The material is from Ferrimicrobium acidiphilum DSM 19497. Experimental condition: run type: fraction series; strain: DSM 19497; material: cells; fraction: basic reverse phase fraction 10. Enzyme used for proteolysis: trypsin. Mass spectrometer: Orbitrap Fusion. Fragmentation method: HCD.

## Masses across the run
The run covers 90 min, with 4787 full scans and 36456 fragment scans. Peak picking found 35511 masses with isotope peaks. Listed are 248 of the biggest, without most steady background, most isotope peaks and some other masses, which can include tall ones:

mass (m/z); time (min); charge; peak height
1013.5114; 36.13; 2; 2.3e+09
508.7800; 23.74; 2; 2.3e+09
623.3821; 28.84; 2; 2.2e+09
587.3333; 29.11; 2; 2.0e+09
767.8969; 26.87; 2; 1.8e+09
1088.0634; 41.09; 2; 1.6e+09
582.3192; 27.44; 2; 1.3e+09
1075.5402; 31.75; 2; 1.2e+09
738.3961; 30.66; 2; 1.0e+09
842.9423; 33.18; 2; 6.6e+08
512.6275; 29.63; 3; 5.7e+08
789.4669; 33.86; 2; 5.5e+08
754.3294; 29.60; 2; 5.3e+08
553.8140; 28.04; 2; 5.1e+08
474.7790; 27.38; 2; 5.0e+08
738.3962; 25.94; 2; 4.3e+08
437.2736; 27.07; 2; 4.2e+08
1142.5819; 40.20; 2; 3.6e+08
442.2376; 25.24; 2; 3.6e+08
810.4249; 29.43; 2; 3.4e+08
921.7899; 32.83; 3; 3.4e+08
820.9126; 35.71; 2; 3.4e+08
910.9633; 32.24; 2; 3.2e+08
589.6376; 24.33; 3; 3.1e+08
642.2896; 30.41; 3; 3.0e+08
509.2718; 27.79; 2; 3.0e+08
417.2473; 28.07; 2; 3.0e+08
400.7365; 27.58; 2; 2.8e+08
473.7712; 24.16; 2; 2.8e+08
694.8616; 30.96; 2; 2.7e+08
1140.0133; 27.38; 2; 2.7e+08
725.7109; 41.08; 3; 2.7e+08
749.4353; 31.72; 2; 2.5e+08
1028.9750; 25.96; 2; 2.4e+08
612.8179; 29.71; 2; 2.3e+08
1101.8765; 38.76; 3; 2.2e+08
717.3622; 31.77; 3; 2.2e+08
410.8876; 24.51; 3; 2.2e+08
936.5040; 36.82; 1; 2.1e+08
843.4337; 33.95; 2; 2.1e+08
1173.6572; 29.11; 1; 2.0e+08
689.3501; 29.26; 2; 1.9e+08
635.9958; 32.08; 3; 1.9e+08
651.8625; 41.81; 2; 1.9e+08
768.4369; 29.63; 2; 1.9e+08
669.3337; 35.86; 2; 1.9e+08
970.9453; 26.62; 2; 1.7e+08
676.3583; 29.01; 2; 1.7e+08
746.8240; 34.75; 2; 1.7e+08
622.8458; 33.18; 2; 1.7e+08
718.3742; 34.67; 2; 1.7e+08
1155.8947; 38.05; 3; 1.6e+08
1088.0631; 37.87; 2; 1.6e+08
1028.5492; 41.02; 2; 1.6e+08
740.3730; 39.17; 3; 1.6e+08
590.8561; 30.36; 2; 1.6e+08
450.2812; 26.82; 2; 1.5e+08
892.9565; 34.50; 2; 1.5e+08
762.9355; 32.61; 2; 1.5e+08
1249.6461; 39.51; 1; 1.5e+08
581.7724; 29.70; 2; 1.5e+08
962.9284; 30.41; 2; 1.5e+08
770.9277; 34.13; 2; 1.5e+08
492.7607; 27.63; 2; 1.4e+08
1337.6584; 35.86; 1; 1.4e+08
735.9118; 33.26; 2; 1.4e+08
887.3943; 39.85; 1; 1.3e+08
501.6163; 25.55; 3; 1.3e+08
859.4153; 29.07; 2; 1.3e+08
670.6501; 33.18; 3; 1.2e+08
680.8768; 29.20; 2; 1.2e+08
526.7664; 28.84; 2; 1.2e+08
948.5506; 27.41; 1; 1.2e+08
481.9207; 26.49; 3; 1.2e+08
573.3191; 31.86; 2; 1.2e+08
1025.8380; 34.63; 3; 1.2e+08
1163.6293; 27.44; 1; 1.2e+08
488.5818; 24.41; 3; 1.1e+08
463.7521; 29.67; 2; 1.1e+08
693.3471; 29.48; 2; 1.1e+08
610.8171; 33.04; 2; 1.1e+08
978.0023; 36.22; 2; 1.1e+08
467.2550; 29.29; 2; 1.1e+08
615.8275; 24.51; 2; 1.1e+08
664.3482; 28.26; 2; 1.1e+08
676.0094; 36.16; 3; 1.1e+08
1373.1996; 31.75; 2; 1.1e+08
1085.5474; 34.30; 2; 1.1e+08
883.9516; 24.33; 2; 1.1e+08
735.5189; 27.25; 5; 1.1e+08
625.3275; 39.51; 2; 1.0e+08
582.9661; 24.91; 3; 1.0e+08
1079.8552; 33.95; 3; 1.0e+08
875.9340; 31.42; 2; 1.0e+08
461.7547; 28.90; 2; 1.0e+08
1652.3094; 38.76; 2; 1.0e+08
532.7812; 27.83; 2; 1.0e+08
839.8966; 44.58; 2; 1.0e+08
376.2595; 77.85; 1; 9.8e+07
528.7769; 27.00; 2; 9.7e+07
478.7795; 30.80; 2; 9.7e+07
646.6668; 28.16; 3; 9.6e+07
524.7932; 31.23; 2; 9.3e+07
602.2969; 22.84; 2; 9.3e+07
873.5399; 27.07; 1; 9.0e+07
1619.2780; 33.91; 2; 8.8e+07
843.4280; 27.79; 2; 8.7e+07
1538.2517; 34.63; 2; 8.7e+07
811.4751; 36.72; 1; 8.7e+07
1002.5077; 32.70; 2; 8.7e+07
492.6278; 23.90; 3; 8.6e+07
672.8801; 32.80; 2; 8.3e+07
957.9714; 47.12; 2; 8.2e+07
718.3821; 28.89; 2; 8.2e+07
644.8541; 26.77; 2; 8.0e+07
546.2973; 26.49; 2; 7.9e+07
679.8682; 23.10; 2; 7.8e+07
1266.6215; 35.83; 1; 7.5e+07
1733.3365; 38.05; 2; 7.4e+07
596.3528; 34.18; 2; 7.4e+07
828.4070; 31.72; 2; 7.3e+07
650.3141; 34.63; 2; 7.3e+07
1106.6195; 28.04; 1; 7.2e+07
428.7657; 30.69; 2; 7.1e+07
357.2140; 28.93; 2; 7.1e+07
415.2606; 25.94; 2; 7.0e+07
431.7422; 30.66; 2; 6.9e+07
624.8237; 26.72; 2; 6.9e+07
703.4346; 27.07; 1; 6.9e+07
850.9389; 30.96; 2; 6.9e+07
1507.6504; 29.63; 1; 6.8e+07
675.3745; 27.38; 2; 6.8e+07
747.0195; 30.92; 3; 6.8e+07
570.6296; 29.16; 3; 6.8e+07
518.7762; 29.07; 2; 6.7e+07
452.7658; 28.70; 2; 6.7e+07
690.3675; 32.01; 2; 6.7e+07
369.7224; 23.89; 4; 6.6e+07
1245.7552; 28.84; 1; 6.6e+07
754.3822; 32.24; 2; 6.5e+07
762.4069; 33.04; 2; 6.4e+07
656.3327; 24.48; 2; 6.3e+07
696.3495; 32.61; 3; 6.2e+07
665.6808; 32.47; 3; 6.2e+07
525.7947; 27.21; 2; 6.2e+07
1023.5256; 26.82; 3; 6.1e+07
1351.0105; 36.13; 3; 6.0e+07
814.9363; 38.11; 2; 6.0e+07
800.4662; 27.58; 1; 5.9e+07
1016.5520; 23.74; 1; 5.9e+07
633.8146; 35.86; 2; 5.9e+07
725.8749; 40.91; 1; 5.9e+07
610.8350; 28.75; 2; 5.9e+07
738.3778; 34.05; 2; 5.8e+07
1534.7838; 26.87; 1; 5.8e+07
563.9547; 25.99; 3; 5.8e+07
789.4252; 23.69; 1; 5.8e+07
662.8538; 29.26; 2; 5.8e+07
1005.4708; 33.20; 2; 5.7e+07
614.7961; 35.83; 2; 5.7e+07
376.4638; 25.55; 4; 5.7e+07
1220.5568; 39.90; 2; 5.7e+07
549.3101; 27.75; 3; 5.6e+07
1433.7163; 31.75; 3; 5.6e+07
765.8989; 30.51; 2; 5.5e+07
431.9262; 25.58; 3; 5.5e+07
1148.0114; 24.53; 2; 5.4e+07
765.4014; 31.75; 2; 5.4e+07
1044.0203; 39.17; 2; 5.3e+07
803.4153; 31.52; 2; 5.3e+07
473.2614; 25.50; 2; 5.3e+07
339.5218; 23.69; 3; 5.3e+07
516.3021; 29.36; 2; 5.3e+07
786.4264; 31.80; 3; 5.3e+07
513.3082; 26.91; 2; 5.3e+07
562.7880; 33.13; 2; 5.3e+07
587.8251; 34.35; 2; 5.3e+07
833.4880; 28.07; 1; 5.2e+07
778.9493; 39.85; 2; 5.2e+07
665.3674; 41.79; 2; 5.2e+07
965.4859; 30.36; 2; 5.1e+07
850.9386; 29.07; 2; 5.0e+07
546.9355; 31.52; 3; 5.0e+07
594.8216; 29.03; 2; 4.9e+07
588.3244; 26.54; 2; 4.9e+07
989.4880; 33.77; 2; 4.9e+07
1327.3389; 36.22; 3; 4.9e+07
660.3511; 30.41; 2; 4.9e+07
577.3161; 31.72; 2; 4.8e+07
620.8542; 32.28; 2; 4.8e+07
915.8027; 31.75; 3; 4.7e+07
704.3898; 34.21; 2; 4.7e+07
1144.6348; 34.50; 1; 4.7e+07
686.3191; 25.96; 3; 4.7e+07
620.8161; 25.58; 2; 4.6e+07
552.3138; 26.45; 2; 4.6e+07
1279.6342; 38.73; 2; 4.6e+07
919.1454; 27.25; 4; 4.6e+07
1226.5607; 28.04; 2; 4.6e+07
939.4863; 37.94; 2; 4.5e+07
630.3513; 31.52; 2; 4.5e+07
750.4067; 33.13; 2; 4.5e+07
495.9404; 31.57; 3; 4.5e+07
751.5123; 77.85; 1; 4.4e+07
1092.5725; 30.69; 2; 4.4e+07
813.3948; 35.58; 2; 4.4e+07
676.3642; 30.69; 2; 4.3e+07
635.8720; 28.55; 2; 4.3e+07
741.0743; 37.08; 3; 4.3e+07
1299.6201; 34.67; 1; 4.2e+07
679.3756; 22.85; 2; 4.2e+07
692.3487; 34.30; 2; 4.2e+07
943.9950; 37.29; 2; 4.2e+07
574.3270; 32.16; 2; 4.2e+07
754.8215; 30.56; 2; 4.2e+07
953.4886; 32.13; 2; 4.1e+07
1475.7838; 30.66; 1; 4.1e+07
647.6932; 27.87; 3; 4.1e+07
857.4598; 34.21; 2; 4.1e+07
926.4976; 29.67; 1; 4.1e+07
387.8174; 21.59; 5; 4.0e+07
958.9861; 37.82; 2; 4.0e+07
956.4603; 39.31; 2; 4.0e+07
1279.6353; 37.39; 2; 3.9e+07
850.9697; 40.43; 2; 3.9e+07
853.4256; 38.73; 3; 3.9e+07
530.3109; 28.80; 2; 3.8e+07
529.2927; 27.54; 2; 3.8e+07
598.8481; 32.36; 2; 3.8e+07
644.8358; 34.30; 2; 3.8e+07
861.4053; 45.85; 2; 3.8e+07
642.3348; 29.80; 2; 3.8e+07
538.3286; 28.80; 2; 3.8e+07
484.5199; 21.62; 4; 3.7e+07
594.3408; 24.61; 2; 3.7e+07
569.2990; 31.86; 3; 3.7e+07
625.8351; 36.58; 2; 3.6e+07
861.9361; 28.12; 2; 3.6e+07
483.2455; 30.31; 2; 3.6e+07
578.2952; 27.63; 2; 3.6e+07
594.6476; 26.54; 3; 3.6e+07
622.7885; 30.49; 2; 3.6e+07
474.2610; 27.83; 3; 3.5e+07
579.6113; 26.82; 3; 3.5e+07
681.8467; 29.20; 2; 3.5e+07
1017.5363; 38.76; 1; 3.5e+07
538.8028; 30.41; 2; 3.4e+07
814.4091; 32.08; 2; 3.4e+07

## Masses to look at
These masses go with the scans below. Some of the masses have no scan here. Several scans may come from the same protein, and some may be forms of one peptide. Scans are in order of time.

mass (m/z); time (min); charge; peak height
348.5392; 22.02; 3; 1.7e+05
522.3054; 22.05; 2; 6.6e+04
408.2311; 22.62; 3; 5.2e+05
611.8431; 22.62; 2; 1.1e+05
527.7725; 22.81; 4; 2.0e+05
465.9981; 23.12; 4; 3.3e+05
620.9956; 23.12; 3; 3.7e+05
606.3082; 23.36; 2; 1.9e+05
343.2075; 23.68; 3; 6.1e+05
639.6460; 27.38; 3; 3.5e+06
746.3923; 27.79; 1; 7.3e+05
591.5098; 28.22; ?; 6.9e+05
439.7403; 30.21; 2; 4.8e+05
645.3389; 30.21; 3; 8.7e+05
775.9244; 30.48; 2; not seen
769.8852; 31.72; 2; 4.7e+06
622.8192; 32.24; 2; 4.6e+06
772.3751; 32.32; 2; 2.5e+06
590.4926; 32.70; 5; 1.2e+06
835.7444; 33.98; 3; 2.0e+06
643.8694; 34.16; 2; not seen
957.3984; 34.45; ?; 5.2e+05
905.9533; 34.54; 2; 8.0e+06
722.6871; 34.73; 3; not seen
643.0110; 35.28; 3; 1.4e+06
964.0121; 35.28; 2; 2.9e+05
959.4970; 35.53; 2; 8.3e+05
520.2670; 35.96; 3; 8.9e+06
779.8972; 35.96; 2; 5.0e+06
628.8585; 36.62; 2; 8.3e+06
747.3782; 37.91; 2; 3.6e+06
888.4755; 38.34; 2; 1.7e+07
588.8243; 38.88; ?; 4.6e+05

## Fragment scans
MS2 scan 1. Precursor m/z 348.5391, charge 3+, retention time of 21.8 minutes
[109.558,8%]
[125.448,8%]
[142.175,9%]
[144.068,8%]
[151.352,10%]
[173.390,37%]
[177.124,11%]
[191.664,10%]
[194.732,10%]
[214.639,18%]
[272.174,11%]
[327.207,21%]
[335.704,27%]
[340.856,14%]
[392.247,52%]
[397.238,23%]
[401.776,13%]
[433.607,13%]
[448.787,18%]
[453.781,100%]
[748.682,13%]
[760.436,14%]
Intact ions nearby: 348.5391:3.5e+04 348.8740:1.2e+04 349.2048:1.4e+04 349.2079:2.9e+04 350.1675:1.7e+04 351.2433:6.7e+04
Sequence: M[Oxidation]LIIQ[Deamidated]RPR
Reliability: very high, 98%
Explained peaks: y3(2+) at 214.639; y2 at 272.174; parent-CH4SO(3+) at 327.207; y5(2+) at 335.704; y6(2+) at 392.247; y7(2+) at 448.787

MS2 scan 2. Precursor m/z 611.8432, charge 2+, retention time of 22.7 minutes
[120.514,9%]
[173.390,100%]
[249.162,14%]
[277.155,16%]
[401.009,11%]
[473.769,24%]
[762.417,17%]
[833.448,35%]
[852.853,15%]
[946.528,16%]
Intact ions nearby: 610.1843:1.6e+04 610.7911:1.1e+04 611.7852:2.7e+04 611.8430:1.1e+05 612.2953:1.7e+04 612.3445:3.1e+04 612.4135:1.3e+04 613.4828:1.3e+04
Sequence: LYLATVSDKGR
Reliability: high, 90%
Explained peaks: a2 at 249.162; b2 at 277.155; y9(2+) at 473.769; y7 at 762.417; y8 at 833.448; y9 at 946.528

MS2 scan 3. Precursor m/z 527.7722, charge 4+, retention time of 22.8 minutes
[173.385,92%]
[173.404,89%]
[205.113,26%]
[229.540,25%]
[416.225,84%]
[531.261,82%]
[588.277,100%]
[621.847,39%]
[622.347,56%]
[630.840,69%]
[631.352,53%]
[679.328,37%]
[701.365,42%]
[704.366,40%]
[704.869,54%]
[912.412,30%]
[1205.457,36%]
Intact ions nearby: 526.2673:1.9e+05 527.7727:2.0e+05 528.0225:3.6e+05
Sequence: SGHRPILVAGGGTGM[Oxidation]IGDPSGR
Reliability: low, 60%
Explained peaks: y4 at 416.225; y5 at 531.261; y6 at 588.277; b14-H2O(2+) at 621.847; b14-H2O(2+)+i at 622.347; b14(2+) at 630.840; y7 at 701.365; b15(2+) at 704.366; b15(2+)+i at 704.869

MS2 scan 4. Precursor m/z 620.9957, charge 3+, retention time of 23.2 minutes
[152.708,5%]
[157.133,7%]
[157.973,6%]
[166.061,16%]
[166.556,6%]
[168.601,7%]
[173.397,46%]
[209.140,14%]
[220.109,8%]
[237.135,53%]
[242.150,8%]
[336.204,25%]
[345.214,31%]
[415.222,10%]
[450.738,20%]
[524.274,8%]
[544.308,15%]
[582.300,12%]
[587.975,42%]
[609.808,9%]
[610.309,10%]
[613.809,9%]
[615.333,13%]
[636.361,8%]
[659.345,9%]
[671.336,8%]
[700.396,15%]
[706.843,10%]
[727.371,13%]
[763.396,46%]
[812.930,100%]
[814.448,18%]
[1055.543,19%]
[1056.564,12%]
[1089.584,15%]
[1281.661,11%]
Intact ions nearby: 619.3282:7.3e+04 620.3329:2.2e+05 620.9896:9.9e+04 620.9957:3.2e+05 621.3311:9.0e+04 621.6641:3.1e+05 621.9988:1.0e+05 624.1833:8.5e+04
Sequence: VHVLADHGAFNGVAQPTK
Reliability: very high, 99%
Explained peaks: a2 at 209.140; b2 at 237.135; b3 at 336.204; y3 at 345.214; b8(2+) at 415.222; b9(2+) at 450.738; b10(2+) at 524.274; y5 at 544.308; y17(3+) at 587.975; b12(2+) at 609.808; b12(2+)+i at 610.309; y12(2+) at 613.809; b13(2+) at 659.345; y13(2+) at 671.336; y7 at 700.396; y14(2+) at 706.843; y15(2+) at 763.396; y16(2+) at 812.930; y8 at 814.448; y11 at 1089.584

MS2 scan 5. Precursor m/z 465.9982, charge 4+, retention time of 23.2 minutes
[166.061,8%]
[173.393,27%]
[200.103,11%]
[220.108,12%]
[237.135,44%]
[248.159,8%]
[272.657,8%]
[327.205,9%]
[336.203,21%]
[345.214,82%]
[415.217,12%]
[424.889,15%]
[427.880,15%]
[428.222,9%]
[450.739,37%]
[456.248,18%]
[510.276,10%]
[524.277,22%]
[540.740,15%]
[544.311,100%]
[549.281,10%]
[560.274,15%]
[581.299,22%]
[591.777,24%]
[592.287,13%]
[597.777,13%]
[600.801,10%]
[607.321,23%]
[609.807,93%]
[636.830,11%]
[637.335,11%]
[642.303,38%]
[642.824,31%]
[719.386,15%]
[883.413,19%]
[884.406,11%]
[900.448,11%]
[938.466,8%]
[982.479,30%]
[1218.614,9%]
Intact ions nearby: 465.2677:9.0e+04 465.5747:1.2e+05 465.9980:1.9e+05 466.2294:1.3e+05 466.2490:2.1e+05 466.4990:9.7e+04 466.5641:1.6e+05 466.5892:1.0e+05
The same neutral mass as scan 4, at another charge and at about the same time. Recurring here: scan 4's b2, b3, b8(2+), b9(2+), b10(2+), b12(2+), y3 and y5.
Sequence: VHVLADHGAFNGVAQPTK
Reliability: very high, 99%
Explained peaks: int AQ at 200.103; b2 at 237.135; y2 at 248.159; y5(2+) at 272.657; y3-H2O at 327.205; b3 at 336.203; y3 at 345.214; b8(2+) at 415.217; b9(2+) at 450.739; y4-NH3 at 456.248; b10(2+) at 524.277; y5 at 544.311; b11(2+) at 581.299; b12-H2O(2+) at 600.801; b12(2+) at 609.807; b12 at 1218.614

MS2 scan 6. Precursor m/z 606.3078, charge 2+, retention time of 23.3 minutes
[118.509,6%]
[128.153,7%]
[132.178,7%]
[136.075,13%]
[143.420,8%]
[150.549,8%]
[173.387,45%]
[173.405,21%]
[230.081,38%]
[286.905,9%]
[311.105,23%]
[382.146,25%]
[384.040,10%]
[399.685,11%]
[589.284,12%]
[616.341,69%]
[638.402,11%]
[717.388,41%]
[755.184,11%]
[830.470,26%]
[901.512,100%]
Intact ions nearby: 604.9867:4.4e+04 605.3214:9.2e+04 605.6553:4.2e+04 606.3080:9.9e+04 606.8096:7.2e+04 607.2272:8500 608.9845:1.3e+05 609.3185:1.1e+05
Sequence: YM[Oxidation]ALTPGTSVR
Reliability: high, 90%
Explained peaks: Y immonium at 136.075; b2 at 311.105; b3 at 382.146; y6 at 616.341; y7 at 717.388; y8 at 830.470; y9 at 901.512

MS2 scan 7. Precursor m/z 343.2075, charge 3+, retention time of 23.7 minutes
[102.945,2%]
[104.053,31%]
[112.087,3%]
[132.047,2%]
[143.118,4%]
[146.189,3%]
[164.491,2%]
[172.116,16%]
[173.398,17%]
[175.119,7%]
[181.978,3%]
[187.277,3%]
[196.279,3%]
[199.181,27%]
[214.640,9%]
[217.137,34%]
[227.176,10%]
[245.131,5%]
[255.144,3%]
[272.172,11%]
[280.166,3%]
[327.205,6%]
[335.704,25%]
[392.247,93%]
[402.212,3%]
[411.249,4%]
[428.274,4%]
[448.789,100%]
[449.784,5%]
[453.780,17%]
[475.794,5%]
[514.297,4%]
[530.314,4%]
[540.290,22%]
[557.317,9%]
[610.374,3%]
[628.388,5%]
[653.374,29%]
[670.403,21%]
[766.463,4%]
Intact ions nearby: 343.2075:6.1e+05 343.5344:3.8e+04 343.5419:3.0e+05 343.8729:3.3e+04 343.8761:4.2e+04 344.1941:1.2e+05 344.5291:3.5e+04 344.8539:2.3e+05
Relative to scan 1, the neutral mass is about 15.99 Da lighter. The peaks in common include that scan's y2, y3(2+), y5(2+), y6(2+) and y7(2+).
Sequence: MLIIQ[Deamidated]RPR
Reliability: very high, 99%
Explained peaks: M immonium at 104.053; R-NH3 immonium at 112.087; y1 at 175.119; int LI-CO at 199.181; y3(2+) at 214.640; a2 at 217.137; int LI at 227.176; b2 at 245.131; y2-NH3 at 255.144; y2 at 272.172; y5(2+) at 335.704; y6(2+) at 392.247; y3-NH3 at 411.249; y3 at 428.274; y7(2+) at 448.789; y4-NH3 at 540.290; y4 at 557.317; y5-NH3 at 653.374; y5 at 670.403; y6-NH3 at 766.463

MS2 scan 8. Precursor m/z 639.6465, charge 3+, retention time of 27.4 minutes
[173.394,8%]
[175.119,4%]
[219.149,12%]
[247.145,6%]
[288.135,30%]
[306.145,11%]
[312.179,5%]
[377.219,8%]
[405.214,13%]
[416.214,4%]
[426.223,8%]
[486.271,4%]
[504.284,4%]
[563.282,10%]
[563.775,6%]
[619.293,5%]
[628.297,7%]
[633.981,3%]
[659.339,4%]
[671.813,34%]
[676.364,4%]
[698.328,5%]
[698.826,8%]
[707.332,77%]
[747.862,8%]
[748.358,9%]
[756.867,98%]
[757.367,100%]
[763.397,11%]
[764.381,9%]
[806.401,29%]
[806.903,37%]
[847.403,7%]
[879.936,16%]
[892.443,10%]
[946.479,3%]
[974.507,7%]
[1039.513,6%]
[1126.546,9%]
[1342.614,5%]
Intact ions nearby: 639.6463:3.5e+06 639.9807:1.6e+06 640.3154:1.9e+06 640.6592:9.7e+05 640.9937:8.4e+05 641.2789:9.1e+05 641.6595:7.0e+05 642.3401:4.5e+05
Sequence: GTFVVASESFESLHNHR
Reliability: very high, 99%
Explained peaks: y1 at 175.119; int FV-CO at 219.149; int FV at 247.145; b3-H2O at 288.135; b3 at 306.145; y2 at 312.179; a4 at 377.219; b4 at 405.214; y3 at 426.223; b5-H2O at 486.271; b5 at 504.284; y4 at 563.282; y9(2+) at 563.775; y10-H2O(2+) at 619.293; y10(2+) at 628.297; y5-NH3 at 659.339; y11(2+) at 671.813; y5 at 676.364; y12-H2O(2+) at 698.328; y12-H2O(2+)+i at 698.826; y12(2+) at 707.332; y13-H2O(2+) at 747.862; y13-NH3(2+) at 748.358; y13(2+) at 756.867; y13(2+)+i at 757.367; y6 at 763.397; y14(2+) at 806.401; y14(2+)+i at 806.903; y15(2+) at 879.936; y7 at 892.443; y8 at 1039.513; y9 at 1126.546; y11 at 1342.614

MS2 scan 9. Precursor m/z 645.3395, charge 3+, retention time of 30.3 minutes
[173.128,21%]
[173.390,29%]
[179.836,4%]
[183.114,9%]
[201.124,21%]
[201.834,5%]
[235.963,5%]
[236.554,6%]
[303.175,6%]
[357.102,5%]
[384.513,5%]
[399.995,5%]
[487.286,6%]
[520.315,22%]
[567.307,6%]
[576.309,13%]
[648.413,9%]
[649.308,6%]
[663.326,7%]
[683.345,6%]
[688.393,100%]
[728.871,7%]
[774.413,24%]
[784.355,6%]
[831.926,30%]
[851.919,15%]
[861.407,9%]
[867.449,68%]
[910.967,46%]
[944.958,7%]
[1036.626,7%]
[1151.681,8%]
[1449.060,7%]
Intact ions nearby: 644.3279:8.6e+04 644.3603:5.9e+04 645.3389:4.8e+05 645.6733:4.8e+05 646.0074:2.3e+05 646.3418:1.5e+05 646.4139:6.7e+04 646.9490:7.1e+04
Sequence: LSADGDPQNFQIKPYLK
Reliability: very high, 99%
Explained peaks: a2 at 173.128; b2-H2O at 183.114; b2 at 201.124; y4 at 520.315; y5 at 648.413; y11(2+) at 688.393; y13(2+) at 774.413; b8 at 784.355; y14(2+) at 831.926; y15(2+) at 867.449; y16(2+) at 910.967; y8 at 1036.626

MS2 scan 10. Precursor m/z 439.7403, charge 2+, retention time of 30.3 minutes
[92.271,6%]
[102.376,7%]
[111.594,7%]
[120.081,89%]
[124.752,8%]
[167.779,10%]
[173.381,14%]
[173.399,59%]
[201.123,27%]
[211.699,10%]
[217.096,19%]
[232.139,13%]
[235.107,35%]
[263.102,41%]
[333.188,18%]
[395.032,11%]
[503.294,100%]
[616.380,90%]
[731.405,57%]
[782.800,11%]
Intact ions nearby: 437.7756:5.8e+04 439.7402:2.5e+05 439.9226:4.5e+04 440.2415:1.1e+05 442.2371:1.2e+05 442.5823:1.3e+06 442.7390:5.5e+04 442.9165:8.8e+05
Sequence: FDLGITGR
Reliability: very high, 99%
Explained peaks: F immonium at 120.081; y2 at 232.139; a2 at 235.107; b2 at 263.102; y3 at 333.188; y5 at 503.294; y6 at 616.380; y7 at 731.405

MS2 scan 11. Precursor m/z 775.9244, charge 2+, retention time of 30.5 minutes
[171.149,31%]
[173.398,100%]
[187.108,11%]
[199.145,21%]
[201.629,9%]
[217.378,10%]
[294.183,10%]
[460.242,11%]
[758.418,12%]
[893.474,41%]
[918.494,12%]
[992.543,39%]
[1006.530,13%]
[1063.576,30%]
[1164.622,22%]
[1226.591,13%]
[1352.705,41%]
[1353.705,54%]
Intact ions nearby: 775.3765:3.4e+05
Sequence: no peptide assigned

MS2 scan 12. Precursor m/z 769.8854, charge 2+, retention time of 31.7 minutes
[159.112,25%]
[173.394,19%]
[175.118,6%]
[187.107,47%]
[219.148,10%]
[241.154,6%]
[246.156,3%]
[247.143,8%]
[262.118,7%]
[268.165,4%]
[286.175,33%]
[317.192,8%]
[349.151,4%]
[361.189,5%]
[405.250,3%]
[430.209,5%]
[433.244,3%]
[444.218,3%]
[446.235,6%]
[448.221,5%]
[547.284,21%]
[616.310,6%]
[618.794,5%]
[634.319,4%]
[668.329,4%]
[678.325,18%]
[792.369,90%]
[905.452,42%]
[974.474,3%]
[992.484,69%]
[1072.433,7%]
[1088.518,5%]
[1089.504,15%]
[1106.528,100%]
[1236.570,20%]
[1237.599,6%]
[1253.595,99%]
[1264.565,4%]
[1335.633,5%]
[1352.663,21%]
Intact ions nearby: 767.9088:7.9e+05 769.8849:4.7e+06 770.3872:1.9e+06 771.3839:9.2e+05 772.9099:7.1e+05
Sequence: SVVFNSINMTQ[Deamidated]AAR
Reliability: very high, 99%
Explained peaks: a2 at 159.112; y1 at 175.118; b2 at 187.107; int VF-CO at 219.148; y2 at 246.156; int VF at 247.143; int FN at 262.118; b3-H2O at 268.165; b3 at 286.175; y3 at 317.192; int FNS at 349.151; int VFN at 361.189; a4 at 405.250; b4 at 433.244; y8-H2O(2+) at 444.218; y4 at 446.235; int VFNS at 448.221; b5 at 547.284; b6-H2O at 616.310; y11-NH3(2+) at 618.794; b6 at 634.319; y12-NH3(2+) at 668.329; y6 at 678.325; y7 at 792.369; y8 at 905.452; b9-H2O at 974.474; b9 at 992.484; y10-H2O at 1088.518; y10-NH3 at 1089.504; y10 at 1106.528; y11-NH3 at 1236.570; y11 at 1253.595; y12-NH3 at 1335.633; y12 at 1352.663

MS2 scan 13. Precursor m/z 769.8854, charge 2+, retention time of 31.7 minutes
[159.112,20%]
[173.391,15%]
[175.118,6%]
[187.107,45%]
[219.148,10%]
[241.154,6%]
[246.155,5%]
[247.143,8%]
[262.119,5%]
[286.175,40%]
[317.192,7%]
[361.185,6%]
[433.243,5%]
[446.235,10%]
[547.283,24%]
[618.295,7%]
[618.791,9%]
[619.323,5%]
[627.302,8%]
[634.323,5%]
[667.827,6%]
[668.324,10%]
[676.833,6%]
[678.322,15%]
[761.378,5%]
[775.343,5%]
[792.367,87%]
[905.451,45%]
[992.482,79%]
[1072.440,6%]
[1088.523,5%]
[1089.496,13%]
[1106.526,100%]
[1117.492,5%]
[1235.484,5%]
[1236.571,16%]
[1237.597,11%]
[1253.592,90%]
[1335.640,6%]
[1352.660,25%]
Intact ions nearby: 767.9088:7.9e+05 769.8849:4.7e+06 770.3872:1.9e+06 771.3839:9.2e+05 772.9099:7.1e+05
Same precursor as scan 12 and at about the same time. The peaks in common include that scan's y3, y4, y6, y7, y8, y10, y11 and y12.
Sequence: SVVFNSINMTQ[Deamidated]AAR
Reliability: very high, 99%
Explained peaks: a2 at 159.112; y1 at 175.118; b2 at 187.107; int VF-CO at 219.148; y2 at 246.155; int VF at 247.143; int FN at 262.119; b3 at 286.175; y3 at 317.192; int VFN at 361.185; b4 at 433.243; y4 at 446.235; b5 at 547.283; y11-H2O(2+) at 618.295; y11-NH3(2+) at 618.791; y11(2+) at 627.302; b6 at 634.323; y12-H2O(2+) at 667.827; y12-NH3(2+) at 668.324; y12(2+) at 676.833; y6 at 678.322; parent-NH3(2+) at 761.378; y7-NH3 at 775.343; y7 at 792.367; y8 at 905.451; b9 at 992.482; y10-H2O at 1088.523; y10-NH3 at 1089.496; y10 at 1106.526; y11-NH3 at 1236.571; y11 at 1253.592; y12-NH3 at 1335.640; y12 at 1352.660

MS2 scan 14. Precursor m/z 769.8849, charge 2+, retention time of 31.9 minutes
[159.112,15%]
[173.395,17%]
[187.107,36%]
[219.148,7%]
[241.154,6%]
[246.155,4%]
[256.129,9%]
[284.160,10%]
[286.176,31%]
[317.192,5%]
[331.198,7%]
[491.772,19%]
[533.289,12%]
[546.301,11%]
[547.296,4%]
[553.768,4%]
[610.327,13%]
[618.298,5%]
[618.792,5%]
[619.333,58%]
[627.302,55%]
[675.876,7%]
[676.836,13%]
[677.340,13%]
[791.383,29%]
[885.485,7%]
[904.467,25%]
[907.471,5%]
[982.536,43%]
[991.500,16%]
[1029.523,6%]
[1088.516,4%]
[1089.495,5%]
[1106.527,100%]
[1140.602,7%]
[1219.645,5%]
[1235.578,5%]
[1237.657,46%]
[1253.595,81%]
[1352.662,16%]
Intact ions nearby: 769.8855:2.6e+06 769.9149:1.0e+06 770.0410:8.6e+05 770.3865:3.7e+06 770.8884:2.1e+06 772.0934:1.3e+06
The same precursor as scan 12 and at about the same time. A modification may sit on another residue here, which would move the fragments between the two sites. Shared peaks include scan 12's b2, b3, y2, y3, y10, y11 and y12.
Sequence: SVVFN[Deamidated]SINMTQAAR
Reliability: very high, 99%
Explained peaks: a2 at 159.112; b2 at 187.107; y2 at 246.155; b3 at 286.176; y3 at 317.192; y5 at 546.301; y10(2+) at 553.768; y11-H2O(2+) at 618.298; y11-NH3(2+) at 618.792; y11(2+) at 627.302; y12(2+) at 676.836; y6 at 677.340; y7 at 791.383; y8 at 904.467; y9 at 991.500; y10-H2O at 1088.516; y10-NH3 at 1089.495; y10 at 1106.527; y11-H2O at 1235.578; y11 at 1253.595; y12 at 1352.662

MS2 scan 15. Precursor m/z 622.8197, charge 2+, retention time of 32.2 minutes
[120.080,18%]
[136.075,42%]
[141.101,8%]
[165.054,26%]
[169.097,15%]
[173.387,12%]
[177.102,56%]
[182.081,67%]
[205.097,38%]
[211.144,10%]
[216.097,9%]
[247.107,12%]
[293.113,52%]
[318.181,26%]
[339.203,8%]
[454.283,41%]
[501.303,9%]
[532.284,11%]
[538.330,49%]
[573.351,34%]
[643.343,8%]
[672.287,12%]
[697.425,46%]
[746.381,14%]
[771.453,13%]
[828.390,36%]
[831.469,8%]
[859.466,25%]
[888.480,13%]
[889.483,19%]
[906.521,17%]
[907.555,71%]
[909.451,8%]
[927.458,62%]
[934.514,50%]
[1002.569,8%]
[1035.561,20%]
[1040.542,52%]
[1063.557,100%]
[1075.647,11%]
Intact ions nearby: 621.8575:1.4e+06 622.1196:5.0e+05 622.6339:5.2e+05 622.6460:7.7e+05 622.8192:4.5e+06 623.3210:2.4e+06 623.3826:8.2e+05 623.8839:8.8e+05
Sequence: GFLVRPTYEY
Reliability: very high, 99%
Explained peaks: F immonium at 120.080; Y immonium at 136.075; a2 at 177.102; y1 at 182.081; b2 at 205.097; y2-H2O at 293.113; b3 at 318.181; b9(2+) at 532.284; b5 at 573.351; y5 at 672.287; b7 at 771.453; y6 at 828.390; a8 at 906.521; y7-H2O at 909.451; y7 at 927.458; b8 at 934.514; a9 at 1035.561; y8 at 1040.542; b9 at 1063.557

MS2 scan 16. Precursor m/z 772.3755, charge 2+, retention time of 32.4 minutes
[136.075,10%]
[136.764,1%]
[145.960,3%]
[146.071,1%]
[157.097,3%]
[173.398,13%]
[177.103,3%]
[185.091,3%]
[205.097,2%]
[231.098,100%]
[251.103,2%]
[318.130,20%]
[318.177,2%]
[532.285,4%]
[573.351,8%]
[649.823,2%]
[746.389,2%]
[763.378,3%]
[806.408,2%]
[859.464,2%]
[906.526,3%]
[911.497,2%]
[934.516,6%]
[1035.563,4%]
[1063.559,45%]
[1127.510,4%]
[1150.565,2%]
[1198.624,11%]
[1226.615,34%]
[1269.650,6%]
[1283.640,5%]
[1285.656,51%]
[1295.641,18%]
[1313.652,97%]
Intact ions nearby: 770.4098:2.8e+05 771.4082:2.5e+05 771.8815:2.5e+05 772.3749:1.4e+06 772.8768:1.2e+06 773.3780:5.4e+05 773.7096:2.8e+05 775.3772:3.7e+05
Relative to scan 15, this peptide measures about 299.11 Da heavier. Recurring here: that scan's b2, b5, b8, b9 and b9(2+). Shifted by that mass: scan 15's y6 to 1127.510 (y9 here).
Sequence: GFLVRPTYEYSPD
Reliability: very high, 99%
Explained peaks: Y immonium at 136.075; int SP-CO at 157.097; a2 at 177.103; int SP at 185.091; b2 at 205.097; y2 at 231.098; int YS at 251.103; y3 at 318.130; b9(2+) at 532.285; b5 at 573.351; a8 at 906.526; b8 at 934.516; a9 at 1035.563; b9 at 1063.559; y9 at 1127.510; a10 at 1198.624; b10 at 1226.615; a11 at 1285.656; b11-H2O at 1295.641; b11 at 1313.652

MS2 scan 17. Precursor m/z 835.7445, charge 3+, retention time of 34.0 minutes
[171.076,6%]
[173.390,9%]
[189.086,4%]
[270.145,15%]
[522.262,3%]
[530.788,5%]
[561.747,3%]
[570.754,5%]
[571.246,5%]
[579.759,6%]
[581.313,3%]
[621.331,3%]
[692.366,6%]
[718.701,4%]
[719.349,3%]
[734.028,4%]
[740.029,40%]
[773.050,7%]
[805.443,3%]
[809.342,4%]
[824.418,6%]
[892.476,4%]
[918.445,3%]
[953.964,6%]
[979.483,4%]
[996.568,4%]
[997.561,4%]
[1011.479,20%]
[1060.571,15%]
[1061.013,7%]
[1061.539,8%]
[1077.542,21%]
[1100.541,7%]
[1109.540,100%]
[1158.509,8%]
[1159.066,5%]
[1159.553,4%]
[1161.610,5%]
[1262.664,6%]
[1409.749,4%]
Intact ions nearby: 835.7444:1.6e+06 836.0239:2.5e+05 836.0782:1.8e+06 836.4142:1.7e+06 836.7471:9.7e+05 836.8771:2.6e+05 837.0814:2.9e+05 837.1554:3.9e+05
Sequence: STVPVDGSDTHFTTPASLAVDLM[Oxidation]K
Reliability: very high, 99%
Explained peaks: b2-H2O at 171.076; b2 at 189.086; b3-H2O at 270.145; y4 at 522.262; y10(2+) at 530.788; y11(2+) at 581.313; y5 at 621.331; y6 at 692.366; y21(3+) at 740.029; y22(3+) at 773.050; y7 at 805.443; y15(2+) at 824.418; y8 at 892.476; y18(2+) at 953.964; y19-CH4SO(2+) at 979.483; y10-CH4SO at 996.568; y19(2+) at 1011.479; y10 at 1060.571; y20(2+) at 1061.013; y21-CH4SO(2+) at 1077.542; y21-H2O(2+) at 1100.541; y21(2+) at 1109.540; y22(2+) at 1159.066; y11 at 1161.610; y12 at 1262.664; y13 at 1409.749

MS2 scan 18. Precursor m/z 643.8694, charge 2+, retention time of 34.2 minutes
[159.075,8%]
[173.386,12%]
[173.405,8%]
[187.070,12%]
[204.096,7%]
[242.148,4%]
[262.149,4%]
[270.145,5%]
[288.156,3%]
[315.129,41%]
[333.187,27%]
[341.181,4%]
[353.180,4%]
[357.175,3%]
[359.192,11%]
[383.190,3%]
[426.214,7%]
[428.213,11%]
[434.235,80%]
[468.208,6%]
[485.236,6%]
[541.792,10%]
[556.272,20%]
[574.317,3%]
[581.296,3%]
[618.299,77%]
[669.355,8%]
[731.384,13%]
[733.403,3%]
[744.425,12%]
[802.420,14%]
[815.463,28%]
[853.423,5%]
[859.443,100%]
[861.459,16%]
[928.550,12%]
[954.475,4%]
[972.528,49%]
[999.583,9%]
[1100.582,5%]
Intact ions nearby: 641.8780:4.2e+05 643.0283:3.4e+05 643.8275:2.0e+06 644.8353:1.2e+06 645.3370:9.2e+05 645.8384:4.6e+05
Sequence: SSLAIAVAENIAK
Reliability: high, 90%
Explained peaks: b3-H2O at 270.145; b3 at 288.156; b4-H2O at 341.181; b4 at 359.192; y5 at 574.317; y7 at 744.425; y8 at 815.463; y9 at 928.550; y10 at 999.583

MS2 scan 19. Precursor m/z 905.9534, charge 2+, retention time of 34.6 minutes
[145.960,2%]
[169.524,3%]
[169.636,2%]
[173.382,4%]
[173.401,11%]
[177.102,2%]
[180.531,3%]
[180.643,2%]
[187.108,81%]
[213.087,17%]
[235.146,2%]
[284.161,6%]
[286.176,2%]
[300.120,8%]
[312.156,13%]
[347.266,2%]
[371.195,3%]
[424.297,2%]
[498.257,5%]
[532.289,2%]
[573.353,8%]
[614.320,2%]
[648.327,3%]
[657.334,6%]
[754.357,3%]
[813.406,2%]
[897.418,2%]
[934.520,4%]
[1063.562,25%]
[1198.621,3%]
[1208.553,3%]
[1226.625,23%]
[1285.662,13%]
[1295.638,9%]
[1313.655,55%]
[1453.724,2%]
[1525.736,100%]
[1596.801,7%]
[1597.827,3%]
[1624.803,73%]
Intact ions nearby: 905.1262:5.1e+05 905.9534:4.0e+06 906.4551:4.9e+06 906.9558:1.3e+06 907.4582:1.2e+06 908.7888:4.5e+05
Compared with scan 16, the neutral mass is about 267.16 Da heavier. The peaks in common include that scan's b5, b8, b9, b9(2+), b10 and b11. Moved by the same mass: that scan's y2 to 498.257 (y5 here).
Sequence: GFLVRPTYEYSPDVPA
Reliability: high, 90%
Explained peaks: a2 at 177.102; y2 at 187.108; int PD at 213.087; y3 at 286.176; int SPD at 300.120; int PDV at 312.156; y5 at 498.257; b9(2+) at 532.289; b5 at 573.353; b11-H2O(2+) at 648.327; b11(2+) at 657.334; b13-H2O(2+) at 754.357; b8 at 934.520; b9 at 1063.562; b10 at 1226.625; a11 at 1285.662; b11-H2O at 1295.638; b11 at 1313.655; b13 at 1525.736; a14 at 1596.801; b14 at 1624.803

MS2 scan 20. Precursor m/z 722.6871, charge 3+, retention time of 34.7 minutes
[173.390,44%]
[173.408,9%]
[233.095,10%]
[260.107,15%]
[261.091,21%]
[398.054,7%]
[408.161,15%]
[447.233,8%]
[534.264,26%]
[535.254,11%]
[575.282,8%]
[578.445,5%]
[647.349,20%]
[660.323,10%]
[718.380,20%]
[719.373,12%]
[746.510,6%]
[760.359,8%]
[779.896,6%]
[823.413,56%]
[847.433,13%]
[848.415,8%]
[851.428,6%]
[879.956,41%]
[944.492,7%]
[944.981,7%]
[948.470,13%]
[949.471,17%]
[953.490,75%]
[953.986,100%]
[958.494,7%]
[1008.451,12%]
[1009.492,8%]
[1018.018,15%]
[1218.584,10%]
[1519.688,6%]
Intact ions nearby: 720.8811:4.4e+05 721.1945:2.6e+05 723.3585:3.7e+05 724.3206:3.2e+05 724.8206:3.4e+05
Sequence: MQ[Deamidated]FISDREPLTEALSNASR
Reliability: very high, 98%
Explained peaks: a2 at 233.095; b2 at 261.091; b3 at 408.161; y4 at 447.233; y5 at 534.264; y6 at 647.349; b11(2+) at 660.323; y7 at 718.380; b13(2+) at 760.359; y14(2+) at 779.896; y15(2+) at 823.413; y8 at 847.433; y16(2+) at 879.956; y17-H2O(2+) at 944.492; y17-NH3(2+) at 944.981; y9 at 948.470; y17(2+) at 953.490; y17(2+)+i at 953.986; b8 at 1008.451; y18-NH3(2+) at 1009.492; y18(2+) at 1018.018; b10 at 1218.584

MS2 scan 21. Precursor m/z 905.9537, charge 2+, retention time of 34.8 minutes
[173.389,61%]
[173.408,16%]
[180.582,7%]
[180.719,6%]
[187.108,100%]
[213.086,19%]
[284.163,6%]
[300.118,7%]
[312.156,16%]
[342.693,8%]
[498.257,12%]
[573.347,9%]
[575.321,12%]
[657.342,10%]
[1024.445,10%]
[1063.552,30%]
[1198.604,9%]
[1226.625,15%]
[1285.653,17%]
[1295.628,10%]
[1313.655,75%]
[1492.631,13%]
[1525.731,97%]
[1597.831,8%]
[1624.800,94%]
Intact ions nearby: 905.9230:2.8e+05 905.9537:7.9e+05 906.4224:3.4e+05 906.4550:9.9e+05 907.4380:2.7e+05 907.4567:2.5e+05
The same precursor as scan 19 and at about the same time. Recurring here: scan 19's b5, b9, b10, b11, b13, b14, y2 and y5.
Sequence: GFLVRPTYEYSPDVPA
Reliability: high, 90%
Explained peaks: y2 at 187.108; int PD at 213.086; int SPD at 300.118; int PDV at 312.156; y5 at 498.257; b5 at 573.347; b9 at 1063.552; b10 at 1226.625; a11 at 1285.653; b11-H2O at 1295.628; b11 at 1313.655; b13 at 1525.731; b14 at 1624.800

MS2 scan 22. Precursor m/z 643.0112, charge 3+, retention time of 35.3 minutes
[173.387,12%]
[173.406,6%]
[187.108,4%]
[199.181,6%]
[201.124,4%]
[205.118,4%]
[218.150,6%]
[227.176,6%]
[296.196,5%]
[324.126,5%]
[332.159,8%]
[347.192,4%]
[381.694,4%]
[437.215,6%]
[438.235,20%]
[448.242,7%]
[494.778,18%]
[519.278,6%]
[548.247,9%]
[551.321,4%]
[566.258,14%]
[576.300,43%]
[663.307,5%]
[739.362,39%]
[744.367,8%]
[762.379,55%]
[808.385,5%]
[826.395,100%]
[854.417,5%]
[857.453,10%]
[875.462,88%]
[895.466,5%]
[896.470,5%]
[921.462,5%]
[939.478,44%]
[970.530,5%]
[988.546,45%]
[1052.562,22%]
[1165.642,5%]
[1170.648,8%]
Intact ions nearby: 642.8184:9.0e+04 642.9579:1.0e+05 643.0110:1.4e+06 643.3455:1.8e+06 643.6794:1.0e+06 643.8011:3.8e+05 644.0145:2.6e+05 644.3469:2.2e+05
Sequence: EHGIEPVILLSYGATEAK
Reliability: very high, 99%
Explained peaks: int IL-CO at 199.181; y2-NH3 at 201.124; y2 at 218.150; int IL at 227.176; b6(2+) at 332.159; y3 at 347.192; b7(2+) at 381.694; b4 at 437.215; b8(2+) at 438.235; y4 at 448.242; b9(2+) at 494.778; y5 at 519.278; b5-H2O at 548.247; b10(2+) at 551.321; b5 at 566.258; y6 at 576.300; b6 at 663.307; y7 at 739.362; b7-H2O at 744.367; b7 at 762.379; y8-H2O at 808.385; y8 at 826.395; b8-H2O at 857.453; b8 at 875.462; y9-H2O at 921.462; y9 at 939.478; b9-H2O at 970.530; b9 at 988.546; y10 at 1052.562; y11 at 1165.642; b11-H2O at 1170.648

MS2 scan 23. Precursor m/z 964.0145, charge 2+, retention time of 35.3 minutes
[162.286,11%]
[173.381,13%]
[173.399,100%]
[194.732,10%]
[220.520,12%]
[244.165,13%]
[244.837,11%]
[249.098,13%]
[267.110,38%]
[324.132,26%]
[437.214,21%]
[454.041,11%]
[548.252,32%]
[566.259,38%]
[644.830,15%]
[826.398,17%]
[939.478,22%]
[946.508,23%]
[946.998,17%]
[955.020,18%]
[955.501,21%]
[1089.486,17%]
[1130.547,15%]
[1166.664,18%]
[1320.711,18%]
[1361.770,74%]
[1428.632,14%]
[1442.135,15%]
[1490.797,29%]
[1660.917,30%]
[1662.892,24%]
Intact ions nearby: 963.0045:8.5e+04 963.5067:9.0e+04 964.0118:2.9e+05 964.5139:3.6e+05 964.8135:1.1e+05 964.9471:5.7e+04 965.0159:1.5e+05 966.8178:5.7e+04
The same neutral mass as scan 22, in a different charge state and at about the same time. Recurring here: that scan's b4, b5, y8 and y9.
Sequence: EHGIEPVILLSYGATEAK
Reliability: high, 90%
Explained peaks: b2-H2O at 249.098; b2 at 267.110; b3 at 324.132; b4 at 437.214; b5-H2O at 548.252; b5 at 566.259; y8 at 826.398; y9 at 939.478; parent-H2O(2+) at 955.020; parent-NH3(2+) at 955.501; y13 at 1361.770; y14 at 1490.797; y16 at 1660.917

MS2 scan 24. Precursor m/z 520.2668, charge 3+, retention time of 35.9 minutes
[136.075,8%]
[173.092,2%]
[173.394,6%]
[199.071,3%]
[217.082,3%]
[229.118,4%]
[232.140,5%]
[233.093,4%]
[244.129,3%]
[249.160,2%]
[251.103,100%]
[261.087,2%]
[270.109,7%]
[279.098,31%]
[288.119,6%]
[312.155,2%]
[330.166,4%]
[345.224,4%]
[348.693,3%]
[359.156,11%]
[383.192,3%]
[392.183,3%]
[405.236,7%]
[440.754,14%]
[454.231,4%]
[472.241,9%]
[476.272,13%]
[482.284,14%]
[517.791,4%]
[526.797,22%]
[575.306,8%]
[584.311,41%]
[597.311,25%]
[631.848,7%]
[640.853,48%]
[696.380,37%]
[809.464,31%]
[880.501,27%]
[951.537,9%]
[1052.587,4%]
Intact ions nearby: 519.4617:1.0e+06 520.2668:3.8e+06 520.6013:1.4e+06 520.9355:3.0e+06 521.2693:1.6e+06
Sequence: DYLDTAALVDHLGR
Reliability: very high, 99%
Explained peaks: Y immonium at 136.075; int TA at 173.092; int DT-H2O at 199.071; int DT at 217.082; int LD at 229.118; y2 at 232.140; int TAA at 244.129; a2 at 251.103; b2-H2O at 261.087; int DTA-H2O at 270.109; b2 at 279.098; int DTA at 288.119; int LDT-H2O at 312.155; int LDT at 330.166; y3 at 345.224; y6(2+) at 348.693; int DTAA at 359.156; b3 at 392.183; y7(2+) at 405.236; y8(2+) at 440.754; y9(2+) at 476.272; y4 at 482.284; y10-H2O(2+) at 517.791; y10(2+) at 526.797; y11-H2O(2+) at 575.306; y11(2+) at 584.311; y5 at 597.311; y12-H2O(2+) at 631.848; y12(2+) at 640.853; y6 at 696.380; y7 at 809.464; y8 at 880.501; y9 at 951.537; y10 at 1052.587

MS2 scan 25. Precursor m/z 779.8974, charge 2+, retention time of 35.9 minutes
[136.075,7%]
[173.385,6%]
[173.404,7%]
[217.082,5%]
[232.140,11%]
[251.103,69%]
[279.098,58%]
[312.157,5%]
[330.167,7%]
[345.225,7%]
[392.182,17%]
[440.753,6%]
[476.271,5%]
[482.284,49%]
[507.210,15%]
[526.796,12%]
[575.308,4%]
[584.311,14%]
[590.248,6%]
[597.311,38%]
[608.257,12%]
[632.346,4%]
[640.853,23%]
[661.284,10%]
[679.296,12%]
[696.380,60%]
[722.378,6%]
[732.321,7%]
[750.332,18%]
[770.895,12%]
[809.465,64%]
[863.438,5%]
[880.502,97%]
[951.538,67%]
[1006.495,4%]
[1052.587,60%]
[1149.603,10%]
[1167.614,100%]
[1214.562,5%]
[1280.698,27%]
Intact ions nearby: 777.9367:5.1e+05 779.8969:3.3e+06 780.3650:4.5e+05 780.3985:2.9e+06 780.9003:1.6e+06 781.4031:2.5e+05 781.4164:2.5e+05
Same neutral mass as scan 24, at another charge and at about the same time. Shared peaks include that scan's y8, y8(2+), y9, y9(2+), y10, y10(2+), y11(2+) and y12(2+).
Sequence: DYLDTAALVDHLGR
Reliability: very high, 99%
Explained peaks: Y immonium at 136.075; int DT at 217.082; y2 at 232.140; a2 at 251.103; b2 at 279.098; int LDT-H2O at 312.157; int LDT at 330.167; y3 at 345.225; b3 at 392.182; y8(2+) at 440.753; y9(2+) at 476.271; y4 at 482.284; b4 at 507.210; y10(2+) at 526.796; y11-H2O(2+) at 575.308; y11(2+) at 584.311; b5-H2O at 590.248; y5 at 597.311; b5 at 608.257; y12(2+) at 640.853; b6-H2O at 661.284; b6 at 679.296; y6 at 696.380; y13(2+) at 722.378; b7-H2O at 732.321; b7 at 750.332; parent-H2O(2+) at 770.895; y7 at 809.465; y8 at 880.502; y9 at 951.538; y10 at 1052.587; y11-H2O at 1149.603; y11 at 1167.614; b11 at 1214.562; y12 at 1280.698

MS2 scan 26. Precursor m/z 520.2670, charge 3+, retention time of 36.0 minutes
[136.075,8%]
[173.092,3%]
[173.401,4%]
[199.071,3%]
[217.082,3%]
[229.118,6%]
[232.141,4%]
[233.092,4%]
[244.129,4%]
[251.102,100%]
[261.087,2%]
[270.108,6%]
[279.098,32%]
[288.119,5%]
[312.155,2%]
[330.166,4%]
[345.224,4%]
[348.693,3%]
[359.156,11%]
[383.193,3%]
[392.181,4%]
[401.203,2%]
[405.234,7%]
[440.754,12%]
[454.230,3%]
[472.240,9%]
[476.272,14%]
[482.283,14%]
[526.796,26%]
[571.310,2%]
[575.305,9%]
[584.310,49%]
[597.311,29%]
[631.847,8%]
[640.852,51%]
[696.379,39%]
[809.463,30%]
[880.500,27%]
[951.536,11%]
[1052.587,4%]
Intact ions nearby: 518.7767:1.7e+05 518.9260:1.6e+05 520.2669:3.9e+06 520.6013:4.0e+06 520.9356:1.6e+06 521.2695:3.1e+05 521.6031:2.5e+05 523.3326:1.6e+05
Same precursor as scan 24 and at about the same time. The peaks in common include scan 24's y8, y8(2+), y9, y9(2+), y10, y10(2+), y11(2+) and y12(2+).
Sequence: DYLDTAALVDHLGR
Reliability: very high, 99%
Explained peaks: Y immonium at 136.075; int TA at 173.092; int DT-H2O at 199.071; int DT at 217.082; int LD at 229.118; y2 at 232.141; int TAA at 244.129; a2 at 251.102; b2-H2O at 261.087; int DTA-H2O at 270.108; b2 at 279.098; int DTA at 288.119; int LDT-H2O at 312.155; int LDT at 330.166; y3 at 345.224; y6(2+) at 348.693; int DTAA at 359.156; b3 at 392.181; int LDTA at 401.203; y7(2+) at 405.234; y8(2+) at 440.754; y9(2+) at 476.272; y4 at 482.283; y10(2+) at 526.796; y11-H2O(2+) at 575.305; y11(2+) at 584.310; y5 at 597.311; y12-H2O(2+) at 631.847; y12(2+) at 640.852; y6 at 696.379; y7 at 809.463; y8 at 880.500; y9 at 951.536; y10 at 1052.587

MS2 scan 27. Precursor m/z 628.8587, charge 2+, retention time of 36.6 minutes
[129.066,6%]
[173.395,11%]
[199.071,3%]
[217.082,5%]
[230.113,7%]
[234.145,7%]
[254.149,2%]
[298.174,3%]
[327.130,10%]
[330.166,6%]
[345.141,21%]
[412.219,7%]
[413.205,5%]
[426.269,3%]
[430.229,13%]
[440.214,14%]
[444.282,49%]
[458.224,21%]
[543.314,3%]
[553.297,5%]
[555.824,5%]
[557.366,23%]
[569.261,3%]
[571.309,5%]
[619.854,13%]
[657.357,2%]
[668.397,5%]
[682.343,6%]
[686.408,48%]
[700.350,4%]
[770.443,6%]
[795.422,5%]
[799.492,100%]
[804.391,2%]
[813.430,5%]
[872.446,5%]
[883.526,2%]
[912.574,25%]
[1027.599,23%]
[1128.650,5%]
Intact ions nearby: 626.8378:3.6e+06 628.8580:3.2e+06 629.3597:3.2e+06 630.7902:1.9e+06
Sequence: GATDILELPLSK
Reliability: very high, 99%
Explained peaks: b2 at 129.066; int TD-H2O at 199.071; int TD at 217.082; b3 at 230.113; y2 at 234.145; int PLS at 298.174; b4-H2O at 327.130; int TDI at 330.166; b4 at 345.141; y4-H2O at 426.269; a5 at 430.229; b5-H2O at 440.214; y4 at 444.282; b5 at 458.224; a6 at 543.314; b6-H2O at 553.297; y10-H2O(2+) at 555.824; y5 at 557.366; b6 at 571.309; parent-H2O(2+) at 619.854; y6-H2O at 668.397; b7-H2O at 682.343; y6 at 686.408; b7 at 700.350; b8-H2O at 795.422; y7 at 799.492; b8 at 813.430; y8 at 912.574; y9 at 1027.599; y10 at 1128.650

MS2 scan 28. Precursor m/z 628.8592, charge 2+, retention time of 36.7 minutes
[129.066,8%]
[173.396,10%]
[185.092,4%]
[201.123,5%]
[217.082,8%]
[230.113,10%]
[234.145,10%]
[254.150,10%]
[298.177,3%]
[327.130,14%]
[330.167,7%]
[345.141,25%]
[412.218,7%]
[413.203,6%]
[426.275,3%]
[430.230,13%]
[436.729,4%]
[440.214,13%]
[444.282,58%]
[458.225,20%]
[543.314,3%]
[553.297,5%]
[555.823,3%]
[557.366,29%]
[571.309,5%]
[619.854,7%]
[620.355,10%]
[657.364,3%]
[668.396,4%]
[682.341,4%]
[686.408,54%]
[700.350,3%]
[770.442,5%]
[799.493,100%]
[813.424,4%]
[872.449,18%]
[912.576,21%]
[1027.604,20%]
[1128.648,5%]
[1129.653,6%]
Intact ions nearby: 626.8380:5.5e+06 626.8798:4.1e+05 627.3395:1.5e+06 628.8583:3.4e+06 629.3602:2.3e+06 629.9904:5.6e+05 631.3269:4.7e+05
The same precursor as scan 27 and at about the same time. The peaks in common include scan 27's y2, y4, y5, y6, y7, y8, y9 and y10.
Sequence: GATDILELPLSK
Reliability: very high, 99%
Explained peaks: b2 at 129.066; int LS at 201.123; int TD at 217.082; b3 at 230.113; y2 at 234.145; int PLS at 298.177; b4-H2O at 327.130; int TDI at 330.167; b4 at 345.141; y4-H2O at 426.275; a5 at 430.230; b5-H2O at 440.214; y4 at 444.282; b5 at 458.225; a6 at 543.314; b6-H2O at 553.297; y10-H2O(2+) at 555.823; y5 at 557.366; b6 at 571.309; parent-H2O(2+) at 619.854; parent-H2O(2+)+i at 620.355; y6-H2O at 668.396; b7-H2O at 682.341; y6 at 686.408; b7 at 700.350; y7 at 799.493; y8 at 912.576; y9 at 1027.604; y10 at 1128.648; y10+i at 1129.653

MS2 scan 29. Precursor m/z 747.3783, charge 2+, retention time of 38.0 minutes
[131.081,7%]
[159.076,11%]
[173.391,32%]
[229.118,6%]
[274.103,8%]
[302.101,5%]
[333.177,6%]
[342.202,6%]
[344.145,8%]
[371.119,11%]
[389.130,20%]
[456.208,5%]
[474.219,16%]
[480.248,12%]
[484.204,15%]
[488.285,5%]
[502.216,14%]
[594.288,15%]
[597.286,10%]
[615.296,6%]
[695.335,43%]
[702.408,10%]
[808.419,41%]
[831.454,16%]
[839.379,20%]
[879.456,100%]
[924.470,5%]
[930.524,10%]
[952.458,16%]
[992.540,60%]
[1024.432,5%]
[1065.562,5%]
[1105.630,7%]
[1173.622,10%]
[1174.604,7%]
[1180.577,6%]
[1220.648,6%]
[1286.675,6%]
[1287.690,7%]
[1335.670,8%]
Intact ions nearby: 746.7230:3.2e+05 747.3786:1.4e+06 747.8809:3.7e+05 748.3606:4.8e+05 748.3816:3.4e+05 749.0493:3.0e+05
Sequence: SADDLLAITNFGQ[Deamidated]K
Reliability: high, 95%
Explained peaks: a2 at 131.081; b2 at 159.076; int DL at 229.118; b3 at 274.103; int ADD at 302.101; y3 at 333.177; int DLL at 342.202; int DDL at 344.145; b4-H2O at 371.119; b4 at 389.130; a5 at 474.219; y4 at 480.248; b5-H2O at 484.204; b5 at 502.216; y5 at 594.288; b6-H2O at 597.286; b6 at 615.296; y6 at 695.335; y7 at 808.419; y8 at 879.456; y9 at 992.540; y10 at 1105.630; y11 at 1220.648; y12 at 1335.670

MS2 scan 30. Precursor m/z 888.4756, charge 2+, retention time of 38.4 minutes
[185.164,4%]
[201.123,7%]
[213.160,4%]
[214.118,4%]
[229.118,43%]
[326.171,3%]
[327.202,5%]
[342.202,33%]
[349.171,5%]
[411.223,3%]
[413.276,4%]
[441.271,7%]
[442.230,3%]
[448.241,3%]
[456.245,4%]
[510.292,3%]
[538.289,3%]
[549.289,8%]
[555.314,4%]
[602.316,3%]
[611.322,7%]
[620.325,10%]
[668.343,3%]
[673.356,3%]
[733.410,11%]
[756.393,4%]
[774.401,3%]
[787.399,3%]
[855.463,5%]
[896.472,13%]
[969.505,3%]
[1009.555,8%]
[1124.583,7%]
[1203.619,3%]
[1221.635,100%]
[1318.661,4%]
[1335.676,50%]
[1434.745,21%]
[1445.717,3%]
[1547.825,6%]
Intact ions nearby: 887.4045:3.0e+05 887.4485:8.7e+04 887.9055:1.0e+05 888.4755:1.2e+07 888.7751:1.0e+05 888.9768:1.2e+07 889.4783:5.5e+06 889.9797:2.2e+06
Sequence: VEIVNPDLYLATVSDK
Reliability: very high, 99%
Explained peaks: int IV-CO at 185.164; a2 at 201.123; int IV at 213.160; int VN at 214.118; b2 at 229.118; int PDL at 326.171; int IVN at 327.202; b3 at 342.202; y3 at 349.171; a4 at 413.276; b4 at 441.271; y4 at 448.241; int EIVN at 456.245; b5-NH3 at 538.289; y5 at 549.289; b5 at 555.314; y6-H2O at 602.316; y11(2+) at 611.322; y6 at 620.325; y12(2+) at 668.343; int PDLYLA at 673.356; y7 at 733.410; y8 at 896.472; y9 at 1009.555; y10 at 1124.583; y11-H2O at 1203.619; y11 at 1221.635; y12-NH3 at 1318.661; y12 at 1335.676; y13 at 1434.745; y14 at 1547.825

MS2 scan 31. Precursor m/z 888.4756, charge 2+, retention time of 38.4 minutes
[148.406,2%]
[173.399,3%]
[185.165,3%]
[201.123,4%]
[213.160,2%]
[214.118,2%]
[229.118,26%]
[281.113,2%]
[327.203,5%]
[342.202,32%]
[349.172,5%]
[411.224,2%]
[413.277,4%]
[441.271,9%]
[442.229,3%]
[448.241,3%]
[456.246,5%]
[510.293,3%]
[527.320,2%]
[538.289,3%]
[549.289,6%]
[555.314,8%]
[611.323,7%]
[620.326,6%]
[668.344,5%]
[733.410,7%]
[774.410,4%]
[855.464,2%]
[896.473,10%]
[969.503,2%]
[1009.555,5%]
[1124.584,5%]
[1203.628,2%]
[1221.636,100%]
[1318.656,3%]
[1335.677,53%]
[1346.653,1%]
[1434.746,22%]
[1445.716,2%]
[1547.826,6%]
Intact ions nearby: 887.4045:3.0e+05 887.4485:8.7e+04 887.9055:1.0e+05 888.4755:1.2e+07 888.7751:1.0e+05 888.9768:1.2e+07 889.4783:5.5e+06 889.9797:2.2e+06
Same precursor as scan 30 and at about the same time. The peaks in common include that scan's y9, y10, y11, y11(2+), y12, y12(2+), y13 and y14.
Sequence: VEIVNPDLYLATVSDK
Reliability: very high, 99%
Explained peaks: int IV-CO at 185.165; a2 at 201.123; int IV at 213.160; int VN at 214.118; b2 at 229.118; int IVN at 327.203; b3 at 342.202; y3 at 349.172; a4 at 413.277; b4 at 441.271; y4 at 448.241; int EIVN at 456.246; a5 at 527.320; b5-NH3 at 538.289; y5 at 549.289; b5 at 555.314; y11(2+) at 611.323; y6 at 620.326; y12(2+) at 668.344; y7 at 733.410; y8 at 896.473; y9 at 1009.555; y10 at 1124.584; y11-H2O at 1203.628; y11 at 1221.636; y12-NH3 at 1318.656; y12 at 1335.677; y13 at 1434.746; y14 at 1547.826

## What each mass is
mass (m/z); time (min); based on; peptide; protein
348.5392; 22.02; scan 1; M[Oxidation]LIIQ[Deamidated]RPR; rpoA
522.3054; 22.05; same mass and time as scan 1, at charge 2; M[Oxidation]LIIQ[Deamidated]RPR; rpoA
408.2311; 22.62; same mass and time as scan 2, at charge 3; LYLATVSDKGR; rpoA
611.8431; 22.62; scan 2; LYLATVSDKGR; rpoA
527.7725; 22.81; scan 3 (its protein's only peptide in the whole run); SGHRPILVAGGGTGM[Oxidation]IGDPSGR (uncertain); tyrS1, if the peptide is right (rests on one peptide)
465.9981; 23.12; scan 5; VHVLADHGAFNGVAQPTK; cutL2
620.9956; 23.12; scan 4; VHVLADHGAFNGVAQPTK; cutL2
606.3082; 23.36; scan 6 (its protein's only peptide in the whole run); YM[Oxidation]ALTPGTSVR; leuC (rests on one peptide)
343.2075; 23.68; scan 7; MLIIQ[Deamidated]RPR; rpoA
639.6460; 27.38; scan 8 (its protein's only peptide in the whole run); GTFVVASESFESLHNHR; phnF (rests on one peptide)
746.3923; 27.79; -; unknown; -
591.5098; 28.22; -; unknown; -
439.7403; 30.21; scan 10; FDLGITGR; hisG
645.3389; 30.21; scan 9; LSADGDPQNFQIKPYLK; Iron-sulfur cluster carrier protein (A0A0D8FV14)
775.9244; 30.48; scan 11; unknown; -
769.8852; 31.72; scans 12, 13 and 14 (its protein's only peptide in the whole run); SVVFN[Deamidated]SINMTQAAR; ybhR (rests on one peptide)
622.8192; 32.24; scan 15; GFLVRPTYEY; spk1
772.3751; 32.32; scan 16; GFLVRPTYEYSPD; spk1
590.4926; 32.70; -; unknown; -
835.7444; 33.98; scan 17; STVPVDGSDTHFTTPASLAVDLM[Oxidation]K; dnaN
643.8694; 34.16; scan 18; SSLAIAVAENIAK; Iron-sulfur cluster carrier protein (A0A0D8FV14)
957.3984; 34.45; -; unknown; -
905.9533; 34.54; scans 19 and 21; GFLVRPTYEYSPDVPA; spk1
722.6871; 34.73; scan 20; MQ[Deamidated]FISDREPLTEALSNASR; dnaN
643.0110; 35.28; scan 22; EHGIEPVILLSYGATEAK; hisG
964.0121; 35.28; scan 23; EHGIEPVILLSYGATEAK; hisG
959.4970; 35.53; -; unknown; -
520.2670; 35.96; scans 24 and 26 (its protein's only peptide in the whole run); DYLDTAALVDHLGR; Uncharacterized protein (A0A0D8FSS4) (rests on one peptide)
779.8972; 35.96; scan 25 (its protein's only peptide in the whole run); DYLDTAALVDHLGR; Uncharacterized protein (A0A0D8FSS4) (rests on one peptide)
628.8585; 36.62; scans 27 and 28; GATDILELPLSK; hisG
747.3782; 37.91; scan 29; SADDLLAITNFGQ[Deamidated]K; rpoA
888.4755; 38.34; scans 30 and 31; VEIVNPDLYLATVSDK; rpoA
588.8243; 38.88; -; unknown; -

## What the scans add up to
- Scans 1, 2, 7, 29, 30 and 31: 4 peptides of DNA-directed RNA polymerase subunit alpha (rpoA, A0A0D8FWV2). These scans cover residues 1-8, 117-134 and 279-292 of its 312 residues.
- Scans 9 and 18: 2 peptides of Iron-sulfur cluster carrier protein (FEAC_12760, A0A0D8FV14). These scans cover residues 132-144 and 172-188 of its 374 residues.
- Scans 10, 22, 23, 27 and 28: 3 peptides of ATP phosphoribosyltransferase (hisG, A0A0D8FT84). These scans cover residues 63-70, 134-151 and 277-288 of its 291 residues.
- Scans 15, 16, 19 and 21: 3 peptides of non-specific serine/threonine protein kinase (spk1, A0A0D8FWM5). These scans cover residues 466-481 of its 637 residues.
- Scans 17 and 20: 2 peptides of DNA polymerase III subunit beta (dnaN, A0A0D8FT37). These scans cover residues 1-19 and 52-75 of its 368 residues.